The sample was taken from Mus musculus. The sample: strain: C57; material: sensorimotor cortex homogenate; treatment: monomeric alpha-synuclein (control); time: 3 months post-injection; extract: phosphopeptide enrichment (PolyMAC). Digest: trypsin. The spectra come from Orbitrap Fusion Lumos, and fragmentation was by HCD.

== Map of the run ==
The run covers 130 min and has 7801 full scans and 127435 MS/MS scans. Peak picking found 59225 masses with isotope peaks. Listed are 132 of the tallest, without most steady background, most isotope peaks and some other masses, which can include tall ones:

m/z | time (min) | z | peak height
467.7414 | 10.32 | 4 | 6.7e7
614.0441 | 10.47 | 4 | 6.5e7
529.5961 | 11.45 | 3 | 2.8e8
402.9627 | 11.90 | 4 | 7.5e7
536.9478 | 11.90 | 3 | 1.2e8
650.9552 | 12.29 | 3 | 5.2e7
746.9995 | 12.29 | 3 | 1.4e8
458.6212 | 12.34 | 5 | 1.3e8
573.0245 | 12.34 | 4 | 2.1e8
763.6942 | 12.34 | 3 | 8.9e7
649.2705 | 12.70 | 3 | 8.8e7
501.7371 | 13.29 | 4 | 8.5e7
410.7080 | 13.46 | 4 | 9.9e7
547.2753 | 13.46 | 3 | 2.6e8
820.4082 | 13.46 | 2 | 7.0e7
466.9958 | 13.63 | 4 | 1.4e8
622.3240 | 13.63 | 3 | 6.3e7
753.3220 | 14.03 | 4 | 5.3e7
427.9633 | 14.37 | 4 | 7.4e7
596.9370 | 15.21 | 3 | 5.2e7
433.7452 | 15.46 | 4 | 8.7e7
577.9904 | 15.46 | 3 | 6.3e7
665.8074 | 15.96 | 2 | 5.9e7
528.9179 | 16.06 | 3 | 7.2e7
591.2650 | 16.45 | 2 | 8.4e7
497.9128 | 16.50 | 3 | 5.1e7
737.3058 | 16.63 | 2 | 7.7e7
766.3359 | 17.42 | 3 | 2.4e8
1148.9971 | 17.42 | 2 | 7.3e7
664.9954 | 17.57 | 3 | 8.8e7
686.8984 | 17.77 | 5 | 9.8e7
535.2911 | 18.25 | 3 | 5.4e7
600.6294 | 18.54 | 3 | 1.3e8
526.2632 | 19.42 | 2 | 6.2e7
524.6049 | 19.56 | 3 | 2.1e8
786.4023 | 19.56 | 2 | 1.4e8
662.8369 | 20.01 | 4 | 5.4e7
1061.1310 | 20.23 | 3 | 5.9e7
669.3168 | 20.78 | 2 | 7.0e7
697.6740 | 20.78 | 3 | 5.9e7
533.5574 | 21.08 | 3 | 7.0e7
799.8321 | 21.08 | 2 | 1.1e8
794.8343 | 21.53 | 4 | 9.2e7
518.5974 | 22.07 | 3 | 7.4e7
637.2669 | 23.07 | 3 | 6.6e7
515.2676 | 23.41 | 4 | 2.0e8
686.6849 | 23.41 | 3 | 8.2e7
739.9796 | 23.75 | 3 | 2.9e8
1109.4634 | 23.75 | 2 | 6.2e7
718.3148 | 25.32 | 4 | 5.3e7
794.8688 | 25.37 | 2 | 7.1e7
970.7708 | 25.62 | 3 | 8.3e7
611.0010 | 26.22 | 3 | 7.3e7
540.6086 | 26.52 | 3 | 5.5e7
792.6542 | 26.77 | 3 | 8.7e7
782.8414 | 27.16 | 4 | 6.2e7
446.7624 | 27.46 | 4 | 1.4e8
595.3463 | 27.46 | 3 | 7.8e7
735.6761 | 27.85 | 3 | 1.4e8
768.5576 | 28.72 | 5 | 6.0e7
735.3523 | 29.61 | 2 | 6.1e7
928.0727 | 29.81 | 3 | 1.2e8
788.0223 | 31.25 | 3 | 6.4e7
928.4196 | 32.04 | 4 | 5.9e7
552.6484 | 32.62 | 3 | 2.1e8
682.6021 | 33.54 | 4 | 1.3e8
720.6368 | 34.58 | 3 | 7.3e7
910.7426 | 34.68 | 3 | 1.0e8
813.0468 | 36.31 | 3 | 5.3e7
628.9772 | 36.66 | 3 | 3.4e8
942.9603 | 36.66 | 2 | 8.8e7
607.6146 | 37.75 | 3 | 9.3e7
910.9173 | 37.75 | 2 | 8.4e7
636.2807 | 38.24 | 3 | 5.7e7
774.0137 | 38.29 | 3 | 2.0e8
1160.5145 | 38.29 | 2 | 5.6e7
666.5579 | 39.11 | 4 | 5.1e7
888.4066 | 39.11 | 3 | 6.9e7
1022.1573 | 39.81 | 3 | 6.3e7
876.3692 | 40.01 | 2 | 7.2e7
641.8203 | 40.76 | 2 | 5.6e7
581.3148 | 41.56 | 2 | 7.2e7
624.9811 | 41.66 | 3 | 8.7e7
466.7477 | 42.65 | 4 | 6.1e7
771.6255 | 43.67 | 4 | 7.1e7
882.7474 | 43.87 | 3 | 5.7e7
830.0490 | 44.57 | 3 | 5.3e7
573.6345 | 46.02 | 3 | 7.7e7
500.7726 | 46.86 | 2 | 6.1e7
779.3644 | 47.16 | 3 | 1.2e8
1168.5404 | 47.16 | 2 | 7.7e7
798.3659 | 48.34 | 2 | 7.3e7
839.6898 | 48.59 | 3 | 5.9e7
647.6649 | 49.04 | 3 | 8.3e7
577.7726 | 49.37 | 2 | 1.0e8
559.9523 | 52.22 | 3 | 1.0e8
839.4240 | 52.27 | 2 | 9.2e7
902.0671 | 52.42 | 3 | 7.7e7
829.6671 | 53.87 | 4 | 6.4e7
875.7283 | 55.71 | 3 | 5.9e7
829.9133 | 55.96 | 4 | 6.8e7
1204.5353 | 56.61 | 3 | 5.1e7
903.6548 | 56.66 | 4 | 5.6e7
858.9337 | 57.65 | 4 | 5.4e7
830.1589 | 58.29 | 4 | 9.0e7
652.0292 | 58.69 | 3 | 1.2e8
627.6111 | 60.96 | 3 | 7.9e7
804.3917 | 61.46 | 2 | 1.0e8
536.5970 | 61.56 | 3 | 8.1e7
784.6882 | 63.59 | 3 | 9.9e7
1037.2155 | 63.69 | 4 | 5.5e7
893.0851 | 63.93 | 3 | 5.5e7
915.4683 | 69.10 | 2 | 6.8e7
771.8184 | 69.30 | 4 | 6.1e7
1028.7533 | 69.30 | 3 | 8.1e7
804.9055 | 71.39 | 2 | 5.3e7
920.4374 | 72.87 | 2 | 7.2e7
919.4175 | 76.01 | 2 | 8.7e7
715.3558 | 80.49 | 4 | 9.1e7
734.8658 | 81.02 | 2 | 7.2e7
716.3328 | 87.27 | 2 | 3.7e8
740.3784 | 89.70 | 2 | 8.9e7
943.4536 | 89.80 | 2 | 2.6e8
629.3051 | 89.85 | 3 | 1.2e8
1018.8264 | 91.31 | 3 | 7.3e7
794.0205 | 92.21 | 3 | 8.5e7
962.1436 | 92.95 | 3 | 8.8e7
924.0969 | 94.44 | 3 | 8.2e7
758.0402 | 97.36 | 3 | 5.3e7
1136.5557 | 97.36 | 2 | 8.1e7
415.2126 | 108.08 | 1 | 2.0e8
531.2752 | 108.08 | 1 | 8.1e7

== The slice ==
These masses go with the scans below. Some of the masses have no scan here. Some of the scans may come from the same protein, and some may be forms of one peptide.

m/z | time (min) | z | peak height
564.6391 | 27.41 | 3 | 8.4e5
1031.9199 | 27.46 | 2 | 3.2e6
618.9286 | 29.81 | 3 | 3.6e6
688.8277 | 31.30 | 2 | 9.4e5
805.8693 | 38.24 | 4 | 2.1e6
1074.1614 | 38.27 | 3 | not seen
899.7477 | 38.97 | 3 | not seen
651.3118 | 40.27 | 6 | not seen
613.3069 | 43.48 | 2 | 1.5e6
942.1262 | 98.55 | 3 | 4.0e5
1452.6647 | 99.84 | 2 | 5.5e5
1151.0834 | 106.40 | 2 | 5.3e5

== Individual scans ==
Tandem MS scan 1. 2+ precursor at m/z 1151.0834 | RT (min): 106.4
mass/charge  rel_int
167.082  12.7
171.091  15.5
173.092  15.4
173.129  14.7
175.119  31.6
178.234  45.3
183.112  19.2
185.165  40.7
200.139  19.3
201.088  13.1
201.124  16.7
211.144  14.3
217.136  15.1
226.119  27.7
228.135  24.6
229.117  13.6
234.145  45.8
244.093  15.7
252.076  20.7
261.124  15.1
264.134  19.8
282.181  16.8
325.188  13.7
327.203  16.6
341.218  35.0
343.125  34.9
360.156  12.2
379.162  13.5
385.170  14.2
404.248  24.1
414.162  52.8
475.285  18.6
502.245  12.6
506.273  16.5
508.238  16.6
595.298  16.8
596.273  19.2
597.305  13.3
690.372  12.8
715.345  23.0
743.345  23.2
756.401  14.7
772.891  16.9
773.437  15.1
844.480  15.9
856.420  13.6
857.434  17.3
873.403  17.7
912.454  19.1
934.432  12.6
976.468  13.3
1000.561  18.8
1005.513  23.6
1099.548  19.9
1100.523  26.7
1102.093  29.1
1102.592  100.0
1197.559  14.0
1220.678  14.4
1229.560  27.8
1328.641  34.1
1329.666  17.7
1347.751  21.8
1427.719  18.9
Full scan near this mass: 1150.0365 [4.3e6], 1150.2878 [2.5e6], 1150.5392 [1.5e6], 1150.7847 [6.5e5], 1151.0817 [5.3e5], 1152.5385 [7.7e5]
Hits:
#1 (+42.01)-GDQALS(+79.97)FLKDFLAGGIAAAVSK (near certain)
Fragment ions:
m/z 414.16: b4+
m/z 234.15: y2+
m/z 343.13: b3+
m/z 1102.09: precursor-H3PO4++
m/z 228.14: int(GGI)
m/z 404.25: y4+
m/z 743.35: b7-H3PO4+
m/z 1347.75: y14+
m/z 1099.55: b10-H3PO4+
m/z 596.27: b6-H3PO4+
m/z 475.29: y5+
m/z 772.89: b15-H3PO4++
m/z 327.20: int(IAAA)
m/z 844.48: y10+
m/z 773.44: y9+
m/z 856.42: b8-H3PO4+
m/z 976.47: b19-NH3++

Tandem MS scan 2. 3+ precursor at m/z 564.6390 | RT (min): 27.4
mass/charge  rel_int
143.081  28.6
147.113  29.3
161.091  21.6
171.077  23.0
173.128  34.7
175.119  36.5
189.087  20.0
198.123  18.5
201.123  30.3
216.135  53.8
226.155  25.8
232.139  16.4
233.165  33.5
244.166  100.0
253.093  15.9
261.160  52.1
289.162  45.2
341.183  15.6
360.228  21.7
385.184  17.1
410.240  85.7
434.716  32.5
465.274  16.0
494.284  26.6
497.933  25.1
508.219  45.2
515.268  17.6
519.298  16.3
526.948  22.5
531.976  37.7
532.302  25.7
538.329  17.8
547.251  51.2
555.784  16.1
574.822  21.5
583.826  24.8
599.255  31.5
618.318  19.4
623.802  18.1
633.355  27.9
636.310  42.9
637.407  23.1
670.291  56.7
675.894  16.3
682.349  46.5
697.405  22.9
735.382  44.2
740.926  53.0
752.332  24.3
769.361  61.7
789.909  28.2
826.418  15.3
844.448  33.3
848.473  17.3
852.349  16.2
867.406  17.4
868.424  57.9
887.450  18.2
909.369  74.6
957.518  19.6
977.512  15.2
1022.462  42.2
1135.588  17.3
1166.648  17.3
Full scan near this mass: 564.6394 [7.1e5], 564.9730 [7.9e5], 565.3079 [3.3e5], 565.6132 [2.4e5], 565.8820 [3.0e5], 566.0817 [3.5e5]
Hits:
#1 ISKVEGTEIVKPS(+79.97)PK (near certain)
Fragment ions:
m/z 244.17: y2+
m/z 410.24: y4-H3PO4+
m/z 216.14: int(SK)
m/z 740.93: y14-H3PO4++
m/z 682.35: y12++
m/z 508.22: y4+
m/z 735.38: y6+
m/z 636.31: y5+
m/z 531.98: precursor-H3PO4+++
m/z 173.13: a2+
m/z 844.45: b8+
m/z 201.12: b2+
m/z 147.11: y1+
m/z 789.91: y14++
m/z 633.36: y12-H3PO4++
m/z 226.16: y2-H2O+
m/z 497.93: y13+++
m/z 583.83: y11-H3PO4++
m/z 637.41: y6-H3PO4+
m/z 697.41: y13-H3PO4++
m/z 526.95: y14+++
m/z 957.52: b9+
m/z 198.12: int(SK-H2O)
m/z 623.80: y11-H2O++
m/z 538.33: y5-H3PO4+
m/z 848.47: y7+
m/z 1135.59: y10+
m/z 1166.65: y11-H3PO4+
m/z 519.30: y10-H3PO4++
m/z 675.89: b13-H3PO4++
m/z 826.42: b8-H2O+
m/z 977.51: y8+
Further peaks fit a co-eluting peptide: FLVVAHDDGR, 2+, precursor 564.79. Ions: y1+ 175.12, y2+ 232.14, b2+ 261.16, b3+ 360.23, y5+ 599.26, y6+ 670.29, y7+ 769.36, y8+ 868.42

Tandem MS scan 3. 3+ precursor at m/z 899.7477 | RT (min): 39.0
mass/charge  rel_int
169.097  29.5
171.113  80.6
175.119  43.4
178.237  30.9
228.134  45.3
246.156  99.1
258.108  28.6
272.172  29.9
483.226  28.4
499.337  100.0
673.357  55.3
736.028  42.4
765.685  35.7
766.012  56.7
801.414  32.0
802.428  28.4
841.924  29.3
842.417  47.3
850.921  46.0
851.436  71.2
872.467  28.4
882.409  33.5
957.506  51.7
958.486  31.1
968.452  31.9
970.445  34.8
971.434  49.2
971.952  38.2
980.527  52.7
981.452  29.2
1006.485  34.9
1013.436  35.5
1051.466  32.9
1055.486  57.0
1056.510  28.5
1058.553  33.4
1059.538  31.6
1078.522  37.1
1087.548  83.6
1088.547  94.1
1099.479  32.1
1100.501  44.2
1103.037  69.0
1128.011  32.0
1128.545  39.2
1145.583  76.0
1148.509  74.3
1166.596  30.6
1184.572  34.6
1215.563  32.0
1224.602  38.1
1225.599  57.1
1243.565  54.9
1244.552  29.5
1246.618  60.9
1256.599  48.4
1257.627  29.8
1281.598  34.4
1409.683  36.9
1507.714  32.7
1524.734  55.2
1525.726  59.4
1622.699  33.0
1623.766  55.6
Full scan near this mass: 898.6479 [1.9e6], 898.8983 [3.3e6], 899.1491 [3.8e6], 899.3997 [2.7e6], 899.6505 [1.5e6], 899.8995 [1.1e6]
Hits:
#1 VAGSEGSSSTLVDYTSTSSTGGS(+79.97)PVRK (likely)
#2 VAGSEGSSSTLVDYTSTSS(+79.97)TGGSPVRK (long shot)
#3 VAGSEGSSSTLVDYTSTSST(+79.97)GGSPVRK (long shot)
Fragment ions (top candidate):
m/z 499.34: y4+
m/z 171.11: b2+
m/z 1145.58: y12-H3PO4+
m/z 1525.73: y15-H3PO4+ 13C
m/z 1055.49: y10+
m/z 1524.73: y15-H3PO4+
m/z 1243.57: y12+
m/z 957.51: y10-H3PO4+
m/z 228.13: b3+
m/z 1078.52: y22-H3PO4++
m/z 1409.68: y14-H3PO4+
m/z 1006.49: y20-H3PO4++
m/z 1058.55: y11-H3PO4+
m/z 1622.70: y15+
m/z 968.45: y9+

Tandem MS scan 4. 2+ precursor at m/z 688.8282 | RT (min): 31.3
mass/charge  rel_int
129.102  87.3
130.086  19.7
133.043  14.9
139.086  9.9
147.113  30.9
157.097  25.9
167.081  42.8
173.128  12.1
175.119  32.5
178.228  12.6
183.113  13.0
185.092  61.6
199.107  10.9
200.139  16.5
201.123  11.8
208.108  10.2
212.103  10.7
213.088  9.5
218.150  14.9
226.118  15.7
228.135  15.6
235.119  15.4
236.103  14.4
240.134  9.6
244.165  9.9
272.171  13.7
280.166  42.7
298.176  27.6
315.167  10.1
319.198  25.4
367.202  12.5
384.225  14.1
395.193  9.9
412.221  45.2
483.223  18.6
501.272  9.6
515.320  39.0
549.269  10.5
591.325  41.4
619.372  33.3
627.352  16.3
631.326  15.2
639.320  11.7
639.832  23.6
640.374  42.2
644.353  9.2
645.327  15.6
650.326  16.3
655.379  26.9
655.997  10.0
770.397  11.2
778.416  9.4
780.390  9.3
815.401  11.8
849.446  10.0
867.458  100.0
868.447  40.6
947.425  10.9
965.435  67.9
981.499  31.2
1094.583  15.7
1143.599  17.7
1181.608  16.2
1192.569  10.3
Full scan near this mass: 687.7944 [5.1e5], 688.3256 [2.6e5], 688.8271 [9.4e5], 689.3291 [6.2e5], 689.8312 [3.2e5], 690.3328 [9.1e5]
Hits:
#1 PSLNPDAS(+79.97)PVTAK (near certain)
Fragment ions:
m/z 867.46: y9-H3PO4+
m/z 129.10: y1-H2O+
m/z 965.44: y9+
m/z 185.09: b2+
m/z 412.22: b4+
m/z 167.08: b2-H2O+
m/z 280.17: b3-H2O+
m/z 515.32: y5+
m/z 981.50: y10-H3PO4+
m/z 147.11: y1+
m/z 298.18: b3+
m/z 655.38: y7-H3PO4+
m/z 157.10: a2+
m/z 319.20: y3+
m/z 639.83: precursor-H3PO4++
m/z 130.09: y1-NH3+
m/z 483.22: y9++
m/z 200.14: y2-H2O+
m/z 1181.61: y12-H3PO4+
m/z 1094.58: y11-H3PO4+
m/z 228.14: int(LN)
m/z 218.15: y2+
m/z 384.23: a4+
m/z 201.12: y2-NH3+
m/z 770.40: y8-H3PO4+
m/z 947.43: y9-H2O+
m/z 212.10: int(NP)
m/z 1192.57: y11+
m/z 315.17: int(SLN)
m/z 395.19: b4-NH3+
m/z 213.09: int(PD)

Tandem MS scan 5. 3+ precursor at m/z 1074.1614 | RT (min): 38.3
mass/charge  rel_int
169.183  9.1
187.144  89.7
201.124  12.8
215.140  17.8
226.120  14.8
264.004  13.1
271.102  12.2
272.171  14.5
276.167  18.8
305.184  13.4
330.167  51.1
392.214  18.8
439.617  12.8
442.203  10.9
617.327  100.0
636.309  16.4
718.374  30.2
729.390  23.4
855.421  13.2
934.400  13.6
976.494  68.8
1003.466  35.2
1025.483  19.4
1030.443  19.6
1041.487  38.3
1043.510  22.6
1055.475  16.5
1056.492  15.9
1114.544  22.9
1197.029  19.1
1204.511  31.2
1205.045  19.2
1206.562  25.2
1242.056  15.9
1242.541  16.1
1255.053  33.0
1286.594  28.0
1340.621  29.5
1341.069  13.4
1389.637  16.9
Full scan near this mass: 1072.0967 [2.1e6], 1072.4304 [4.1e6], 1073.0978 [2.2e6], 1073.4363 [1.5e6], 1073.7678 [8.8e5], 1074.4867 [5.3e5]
Hits:
#1 TIDLGAAAHYTGDKAS(+79.97)PDQNASTHTPQSSAK (very likely)
Fragment ions:
m/z 617.33: y6+
m/z 187.14: a2+
m/z 330.17: b3+
m/z 1041.49: precursor-H3PO4+++
m/z 718.37: y7+
m/z 1340.62: y27-H3PO4++
m/z 1286.59: b13+
m/z 1114.54: b11+
m/z 1043.51: y10+
m/z 392.21: y4+
m/z 215.14: b2+
m/z 226.12: int(PQ)
m/z 305.18: y3+
m/z 855.42: y8+
m/z 201.12: y2-NH3+

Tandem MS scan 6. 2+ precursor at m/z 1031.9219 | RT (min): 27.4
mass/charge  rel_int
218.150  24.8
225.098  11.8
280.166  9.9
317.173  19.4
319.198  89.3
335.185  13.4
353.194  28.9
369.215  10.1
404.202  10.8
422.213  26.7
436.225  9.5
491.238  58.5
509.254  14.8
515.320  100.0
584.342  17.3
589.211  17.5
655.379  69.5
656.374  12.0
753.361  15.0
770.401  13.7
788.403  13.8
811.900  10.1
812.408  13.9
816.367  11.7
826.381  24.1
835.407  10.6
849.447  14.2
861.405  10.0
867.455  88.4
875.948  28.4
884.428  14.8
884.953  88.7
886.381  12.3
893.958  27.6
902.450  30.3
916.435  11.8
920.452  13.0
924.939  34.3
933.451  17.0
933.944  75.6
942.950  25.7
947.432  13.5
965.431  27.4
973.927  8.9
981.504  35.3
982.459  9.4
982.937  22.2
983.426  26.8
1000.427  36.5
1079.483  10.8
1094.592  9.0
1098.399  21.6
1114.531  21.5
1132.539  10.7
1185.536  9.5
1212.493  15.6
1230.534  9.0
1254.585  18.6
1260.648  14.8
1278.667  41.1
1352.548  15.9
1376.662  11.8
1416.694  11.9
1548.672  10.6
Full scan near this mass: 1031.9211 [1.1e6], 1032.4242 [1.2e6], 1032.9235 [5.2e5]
Relative to scan 4, this peptide measures about 686.19 Da heavier. Recurring here: that scan's y2+, y3+, y5+ and y9+. Moved by the same mass: scan 4's b4+ to 1098.40 (b9+ here).
Hits:
#1 KSHS(+79.97)S(+79.97)PSLNPDAS(+79.97)PVTAK (likely)
#2 KS(+79.97)HSS(+79.97)PSLNPDAS(+79.97)PVTAK (long shot)
Fragment ions (top candidate):
m/z 515.32: y5+
m/z 319.20: y3+
m/z 867.46: y9-H3PO4+
m/z 655.38: y7-H3PO4+
m/z 1278.67: y13-H3PO4+
m/z 1000.43: b9-H3PO4+
m/z 981.50: y10-H3PO4+
m/z 353.19: b3+
m/z 965.43: y9+
m/z 422.21: b4-H3PO4+
m/z 218.15: y2+
m/z 982.94: precursor-H3PO4++
m/z 1098.40: b9+
m/z 589.21: b5-H3PO4+
m/z 584.34: y6-H3PO4+
m/z 1212.49: b11-H3PO4+
m/z 753.36: y7+
m/z 770.40: y8-H3PO4+
m/z 947.43: y9-H2O+
m/z 335.19: b3-H2O+
m/z 886.38: b8-H3PO4+
m/z 225.10: int(SH)
m/z 1376.66: y13+
m/z 1079.48: y10+
m/z 369.22: int(PVTA)
m/z 1094.59: y11-H3PO4+

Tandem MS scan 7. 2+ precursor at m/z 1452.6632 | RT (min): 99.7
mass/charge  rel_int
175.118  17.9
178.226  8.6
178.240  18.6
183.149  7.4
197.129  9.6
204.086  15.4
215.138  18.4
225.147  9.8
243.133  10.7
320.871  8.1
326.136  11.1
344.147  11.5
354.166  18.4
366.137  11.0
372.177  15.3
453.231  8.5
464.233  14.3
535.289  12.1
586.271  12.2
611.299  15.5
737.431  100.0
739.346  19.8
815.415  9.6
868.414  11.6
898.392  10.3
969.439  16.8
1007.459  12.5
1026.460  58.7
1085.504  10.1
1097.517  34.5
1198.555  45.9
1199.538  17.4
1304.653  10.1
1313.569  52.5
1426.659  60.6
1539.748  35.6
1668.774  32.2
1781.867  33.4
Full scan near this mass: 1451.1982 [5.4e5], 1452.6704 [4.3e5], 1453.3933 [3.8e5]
Hits:
#1 EIEVDSS(+79.97)PSVLEILDTAGTEQFASMR (likely)
#2 EIEVDSSPS(+79.97)VLEILDTAGTEQFASMR (long shot)
#3 EIEVDS(+79.97)SPSVLEILDTAGTEQFASMR (long shot)
Fragment ions (top candidate):
m/z 1426.66: y13+
m/z 1026.46: y9+
m/z 1313.57: y12+
m/z 1198.56: y11+
m/z 1539.75: y14+
m/z 1097.52: y10+
m/z 1781.87: y16+
m/z 1668.77: y15+
m/z 739.35: y6+
m/z 215.14: a2+
m/z 354.17: b3-H2O+
m/z 175.12: y1+
m/z 969.44: y8+
m/z 611.30: y5+
m/z 372.18: b3+
m/z 464.23: y4+
m/z 586.27: b5+
m/z 868.41: y7+
m/z 243.13: b2+
m/z 453.23: b4-H2O+

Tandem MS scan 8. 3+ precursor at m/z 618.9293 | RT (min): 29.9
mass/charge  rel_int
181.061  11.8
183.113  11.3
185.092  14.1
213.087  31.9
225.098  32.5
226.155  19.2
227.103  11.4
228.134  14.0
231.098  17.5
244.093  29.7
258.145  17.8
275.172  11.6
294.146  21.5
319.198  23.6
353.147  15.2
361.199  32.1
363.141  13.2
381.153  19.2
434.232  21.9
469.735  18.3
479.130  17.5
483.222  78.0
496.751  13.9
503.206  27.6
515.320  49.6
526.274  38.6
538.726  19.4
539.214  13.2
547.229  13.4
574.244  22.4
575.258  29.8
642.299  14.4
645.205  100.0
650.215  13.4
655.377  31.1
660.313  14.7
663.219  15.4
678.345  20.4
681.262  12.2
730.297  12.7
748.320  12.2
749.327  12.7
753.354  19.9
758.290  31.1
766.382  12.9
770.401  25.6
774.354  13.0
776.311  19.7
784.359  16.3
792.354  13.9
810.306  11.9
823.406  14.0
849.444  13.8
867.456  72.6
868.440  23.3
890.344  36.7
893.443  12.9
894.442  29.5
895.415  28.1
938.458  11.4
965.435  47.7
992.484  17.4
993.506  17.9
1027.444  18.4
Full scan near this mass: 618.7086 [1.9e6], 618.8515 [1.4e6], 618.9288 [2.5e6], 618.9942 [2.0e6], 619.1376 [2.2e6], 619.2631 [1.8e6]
Compared with scan 4, the neutral mass is about 478.12 Da heavier. Recurring here: that scan's y3+, y5+, y9+ and y9++. Shifted by that mass: scan 4's b2+ to 663.22 (b6+ here), b4+ to 890.34 (b8+ here).
Hits:
#1 SHSS(+79.97)PSLNPDAS(+79.97)PVTAK (likely)
#2 SHS(+79.97)SPSLNPDAS(+79.97)PVTAK (long shot)
Fragment ions (top candidate):
m/z 645.21: b6-H2O+
m/z 483.22: y9++
m/z 867.46: y9-H3PO4+
m/z 515.32: y5+
m/z 965.44: y9+
m/z 890.34: b8+
m/z 225.10: b2+
m/z 213.09: int(PD)
m/z 655.38: y7-H3PO4+
m/z 758.29: b7-H2O+
m/z 770.40: y8-H3PO4+
m/z 319.20: y3+
m/z 434.23: y9-H3PO4++
m/z 753.35: y7+
m/z 381.15: b4-H3PO4+
m/z 479.13: b4+
m/z 663.22: b6+
m/z 185.09: int(PS)
m/z 228.13: int(LN)
m/z 810.31: b15-H2O++

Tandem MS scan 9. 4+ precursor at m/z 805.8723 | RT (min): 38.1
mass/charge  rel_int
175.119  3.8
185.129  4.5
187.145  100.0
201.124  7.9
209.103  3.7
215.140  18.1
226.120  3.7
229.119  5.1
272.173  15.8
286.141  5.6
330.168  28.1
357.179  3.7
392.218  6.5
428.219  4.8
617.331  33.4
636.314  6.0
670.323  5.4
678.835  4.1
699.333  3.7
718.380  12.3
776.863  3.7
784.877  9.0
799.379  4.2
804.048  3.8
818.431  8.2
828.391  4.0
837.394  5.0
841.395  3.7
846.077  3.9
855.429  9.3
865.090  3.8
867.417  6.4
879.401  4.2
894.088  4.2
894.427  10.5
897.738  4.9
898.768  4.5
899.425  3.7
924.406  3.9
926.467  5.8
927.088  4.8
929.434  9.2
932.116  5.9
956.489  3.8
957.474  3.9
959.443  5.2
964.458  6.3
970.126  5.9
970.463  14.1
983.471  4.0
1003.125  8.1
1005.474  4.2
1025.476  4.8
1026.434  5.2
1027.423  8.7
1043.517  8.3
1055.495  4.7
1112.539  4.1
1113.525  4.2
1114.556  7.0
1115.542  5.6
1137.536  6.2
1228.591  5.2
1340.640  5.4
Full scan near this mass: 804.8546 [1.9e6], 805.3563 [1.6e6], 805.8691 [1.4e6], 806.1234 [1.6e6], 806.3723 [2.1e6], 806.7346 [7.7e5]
The same neutral mass as scan 5, in a different charge state and at about the same time. A modification may sit on another residue here, which would move the fragments between the two sites. Shared peaks include scan 5's b2+, b3+, y4+, y6+, y7+, y8+ and y10+.
Hits:
#1 TIDLGAAAHYT(+79.97)GDKASPDQNASTHTPQSSAK (toss-up)
#2 TIDLGAAAHYTGDKAS(+79.97)PDQNASTHTPQSSAK (long shot)
#3 TIDLGAAAHY(+79.97)TGDKASPDQNASTHTPQSSAK (long shot)
Fragment ions (top candidate):
m/z 187.15: a2+
m/z 617.33: y6+
m/z 330.17: b3+
m/z 215.14: b2+
m/z 718.38: y7+
m/z 855.43: y8+
m/z 784.88: y15++
m/z 1043.52: y10+
m/z 201.12: y2-NH3+
m/z 1114.56: y11+
m/z 392.22: y4+
m/z 964.46: y28+++
m/z 286.14: int(DLG)
m/z 1340.64: y27-H3PO4++
m/z 670.32: y13-NH3++
m/z 1228.59: y12+
m/z 229.12: int(ID)
m/z 1025.48: b30+++
m/z 428.22: y8++
m/z 1055.50: y21-H3PO4++
m/z 1005.47: y20-NH3++
m/z 678.84: y13++
m/z 828.39: y16++
m/z 924.41: b18-NH3++
m/z 956.49: y9+
m/z 357.18: int(DLGA)
m/z 226.12: int(PQ)
m/z 209.10: int(AH)

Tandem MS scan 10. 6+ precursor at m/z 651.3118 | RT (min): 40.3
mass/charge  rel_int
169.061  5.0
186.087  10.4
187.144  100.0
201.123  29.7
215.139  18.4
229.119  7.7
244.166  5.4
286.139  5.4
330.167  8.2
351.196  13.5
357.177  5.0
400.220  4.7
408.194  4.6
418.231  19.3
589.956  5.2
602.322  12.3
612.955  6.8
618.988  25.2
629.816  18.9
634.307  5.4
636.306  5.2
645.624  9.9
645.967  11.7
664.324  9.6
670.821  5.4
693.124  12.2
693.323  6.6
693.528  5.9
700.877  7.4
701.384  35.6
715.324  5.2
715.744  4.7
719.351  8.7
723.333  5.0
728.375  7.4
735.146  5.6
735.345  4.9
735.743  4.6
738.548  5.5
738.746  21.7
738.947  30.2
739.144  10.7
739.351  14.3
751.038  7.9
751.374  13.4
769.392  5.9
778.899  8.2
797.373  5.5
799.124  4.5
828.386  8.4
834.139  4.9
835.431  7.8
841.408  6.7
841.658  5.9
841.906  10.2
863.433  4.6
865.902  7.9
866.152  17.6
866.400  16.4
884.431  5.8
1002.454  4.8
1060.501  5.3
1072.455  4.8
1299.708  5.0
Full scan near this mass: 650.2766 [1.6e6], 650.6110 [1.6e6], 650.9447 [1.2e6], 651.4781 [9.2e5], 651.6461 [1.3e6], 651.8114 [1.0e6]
Hits:
#1 TIDLGAAAHYTGDKAS(+79.97)PDQNASTHTPQSSAKPSVPSSK (long shot)
#2 TIDLGAAAHY(+79.97)TGDKASPDQNASTHTPQSSAKPSVPSSK (long shot)
Fragment ions (top candidate):
m/z 187.14: a2+
m/z 701.38: y7+
m/z 418.23: y4+
m/z 215.14: b2+
m/z 866.40: b17-H2O++
m/z 351.20: y7++
m/z 751.37: y22+++ 13C
m/z 330.17: b3+
m/z 751.04: y22+++
m/z 700.88: y14++
m/z 286.14: int(DLG)
m/z 357.18: int(DLGA)
m/z 400.22: y4-H2O+

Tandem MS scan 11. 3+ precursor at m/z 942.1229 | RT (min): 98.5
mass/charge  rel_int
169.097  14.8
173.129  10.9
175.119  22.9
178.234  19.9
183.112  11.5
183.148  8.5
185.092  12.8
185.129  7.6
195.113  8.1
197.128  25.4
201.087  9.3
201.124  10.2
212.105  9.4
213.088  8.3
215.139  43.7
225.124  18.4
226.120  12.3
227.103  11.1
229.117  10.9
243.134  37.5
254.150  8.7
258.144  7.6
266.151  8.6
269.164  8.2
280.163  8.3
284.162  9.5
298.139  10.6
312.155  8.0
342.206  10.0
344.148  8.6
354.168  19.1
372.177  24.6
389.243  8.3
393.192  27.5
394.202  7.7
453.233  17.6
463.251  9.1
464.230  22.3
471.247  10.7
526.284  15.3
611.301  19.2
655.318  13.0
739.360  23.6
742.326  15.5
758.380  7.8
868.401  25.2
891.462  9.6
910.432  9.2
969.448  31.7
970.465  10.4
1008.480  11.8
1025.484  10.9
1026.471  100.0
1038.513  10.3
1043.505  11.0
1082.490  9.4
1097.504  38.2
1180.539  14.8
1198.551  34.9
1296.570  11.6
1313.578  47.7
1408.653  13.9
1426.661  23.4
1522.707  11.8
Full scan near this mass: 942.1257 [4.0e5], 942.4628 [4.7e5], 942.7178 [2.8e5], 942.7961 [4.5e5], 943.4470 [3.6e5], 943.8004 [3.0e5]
Hits:
#1 EIEVDSSPSVLEILDTAGTEQFASMR (near certain)
Fragment ions:
m/z 1026.47: y9+
m/z 1313.58: y12+
m/z 215.14: a2+
m/z 1097.50: y10+
m/z 243.13: b2+
m/z 1198.55: y11+
m/z 969.45: y8+
m/z 393.19: y3+
m/z 868.40: y7+
m/z 372.18: b3+
m/z 739.36: y6+
m/z 1426.66: y13+
m/z 175.12: y1+
m/z 464.23: y4+
m/z 611.30: y5+
m/z 354.17: b3-H2O+
m/z 225.12: b2-H2O+
m/z 453.23: b4-H2O+
m/z 742.33: b7-H2O+
m/z 526.28: int(PSVLE)
m/z 1180.54: y11-H2O+
m/z 1408.65: y13-H2O+
m/z 185.09: int(SP)
m/z 1522.71: y14-NH3+
m/z 1296.57: y12-NH3+
m/z 1043.51: b10+
m/z 229.12: int(EV)
m/z 1025.48: b10-H2O+
m/z 471.25: b4+
m/z 201.12: int(EV-CO)
m/z 342.21: int(IEV)
m/z 284.16: int(PSV)
m/z 266.15: int(PSV-H2O)
m/z 344.15: int(EVD)

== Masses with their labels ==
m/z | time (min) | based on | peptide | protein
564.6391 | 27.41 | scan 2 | ISKVEGTEIVKPS(+79.97)PK | Rbbp6
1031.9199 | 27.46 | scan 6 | KSHS(+79.97)S(+79.97)PSLNPDAS(+79.97)PVTAK (site uncertain) | Psd3
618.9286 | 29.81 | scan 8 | SHSS(+79.97)PSLNPDAS(+79.97)PVTAK (site uncertain) | Psd3
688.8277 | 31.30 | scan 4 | PSLNPDAS(+79.97)PVTAK | Psd3
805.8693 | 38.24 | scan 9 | TIDLGAAAHYT(+79.97)GDKASPDQNASTHTPQSSAK (site uncertain) | Clint1
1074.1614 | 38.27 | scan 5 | TIDLGAAAHYTGDKAS(+79.97)PDQNASTHTPQSSAK | Clint1
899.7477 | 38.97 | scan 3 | VAGSEGSSSTLVDYTSTSSTGGS(+79.97)PVRK (site uncertain) | Rbbp6
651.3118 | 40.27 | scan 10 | TIDLGAAAHYTGDKAS(+79.97)PDQNASTHTPQSSAKPSVPSSK (only a guess) | Clint1, if the peptide is right
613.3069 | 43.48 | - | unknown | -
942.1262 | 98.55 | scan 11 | EIEVDSSPSVLEILDTAGTEQFASMR | Rap2a (or a close relative)
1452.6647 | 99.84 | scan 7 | EIEVDSS(+79.97)PSVLEILDTAGTEQFASMR (site uncertain) | Rap2a (or a close relative)
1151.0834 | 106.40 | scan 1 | (+42.01)-GDQALS(+79.97)FLKDFLAGGIAAAVSK | Slc25a4

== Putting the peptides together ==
- Scans 2 and 3: 2 peptides of E3 ubiquitin-protein ligase RBBP6 (Rbbp6, P97868). These scans cover residues 1167-1181 and 1256-1282 of its 1790 residues.
- Scans 4, 6 and 8: 3 peptides of PH and SEC7 domain-containing protein 3 (Psd3, Q2PFD7). These scans cover residues 997-1014 of its 1037 residues.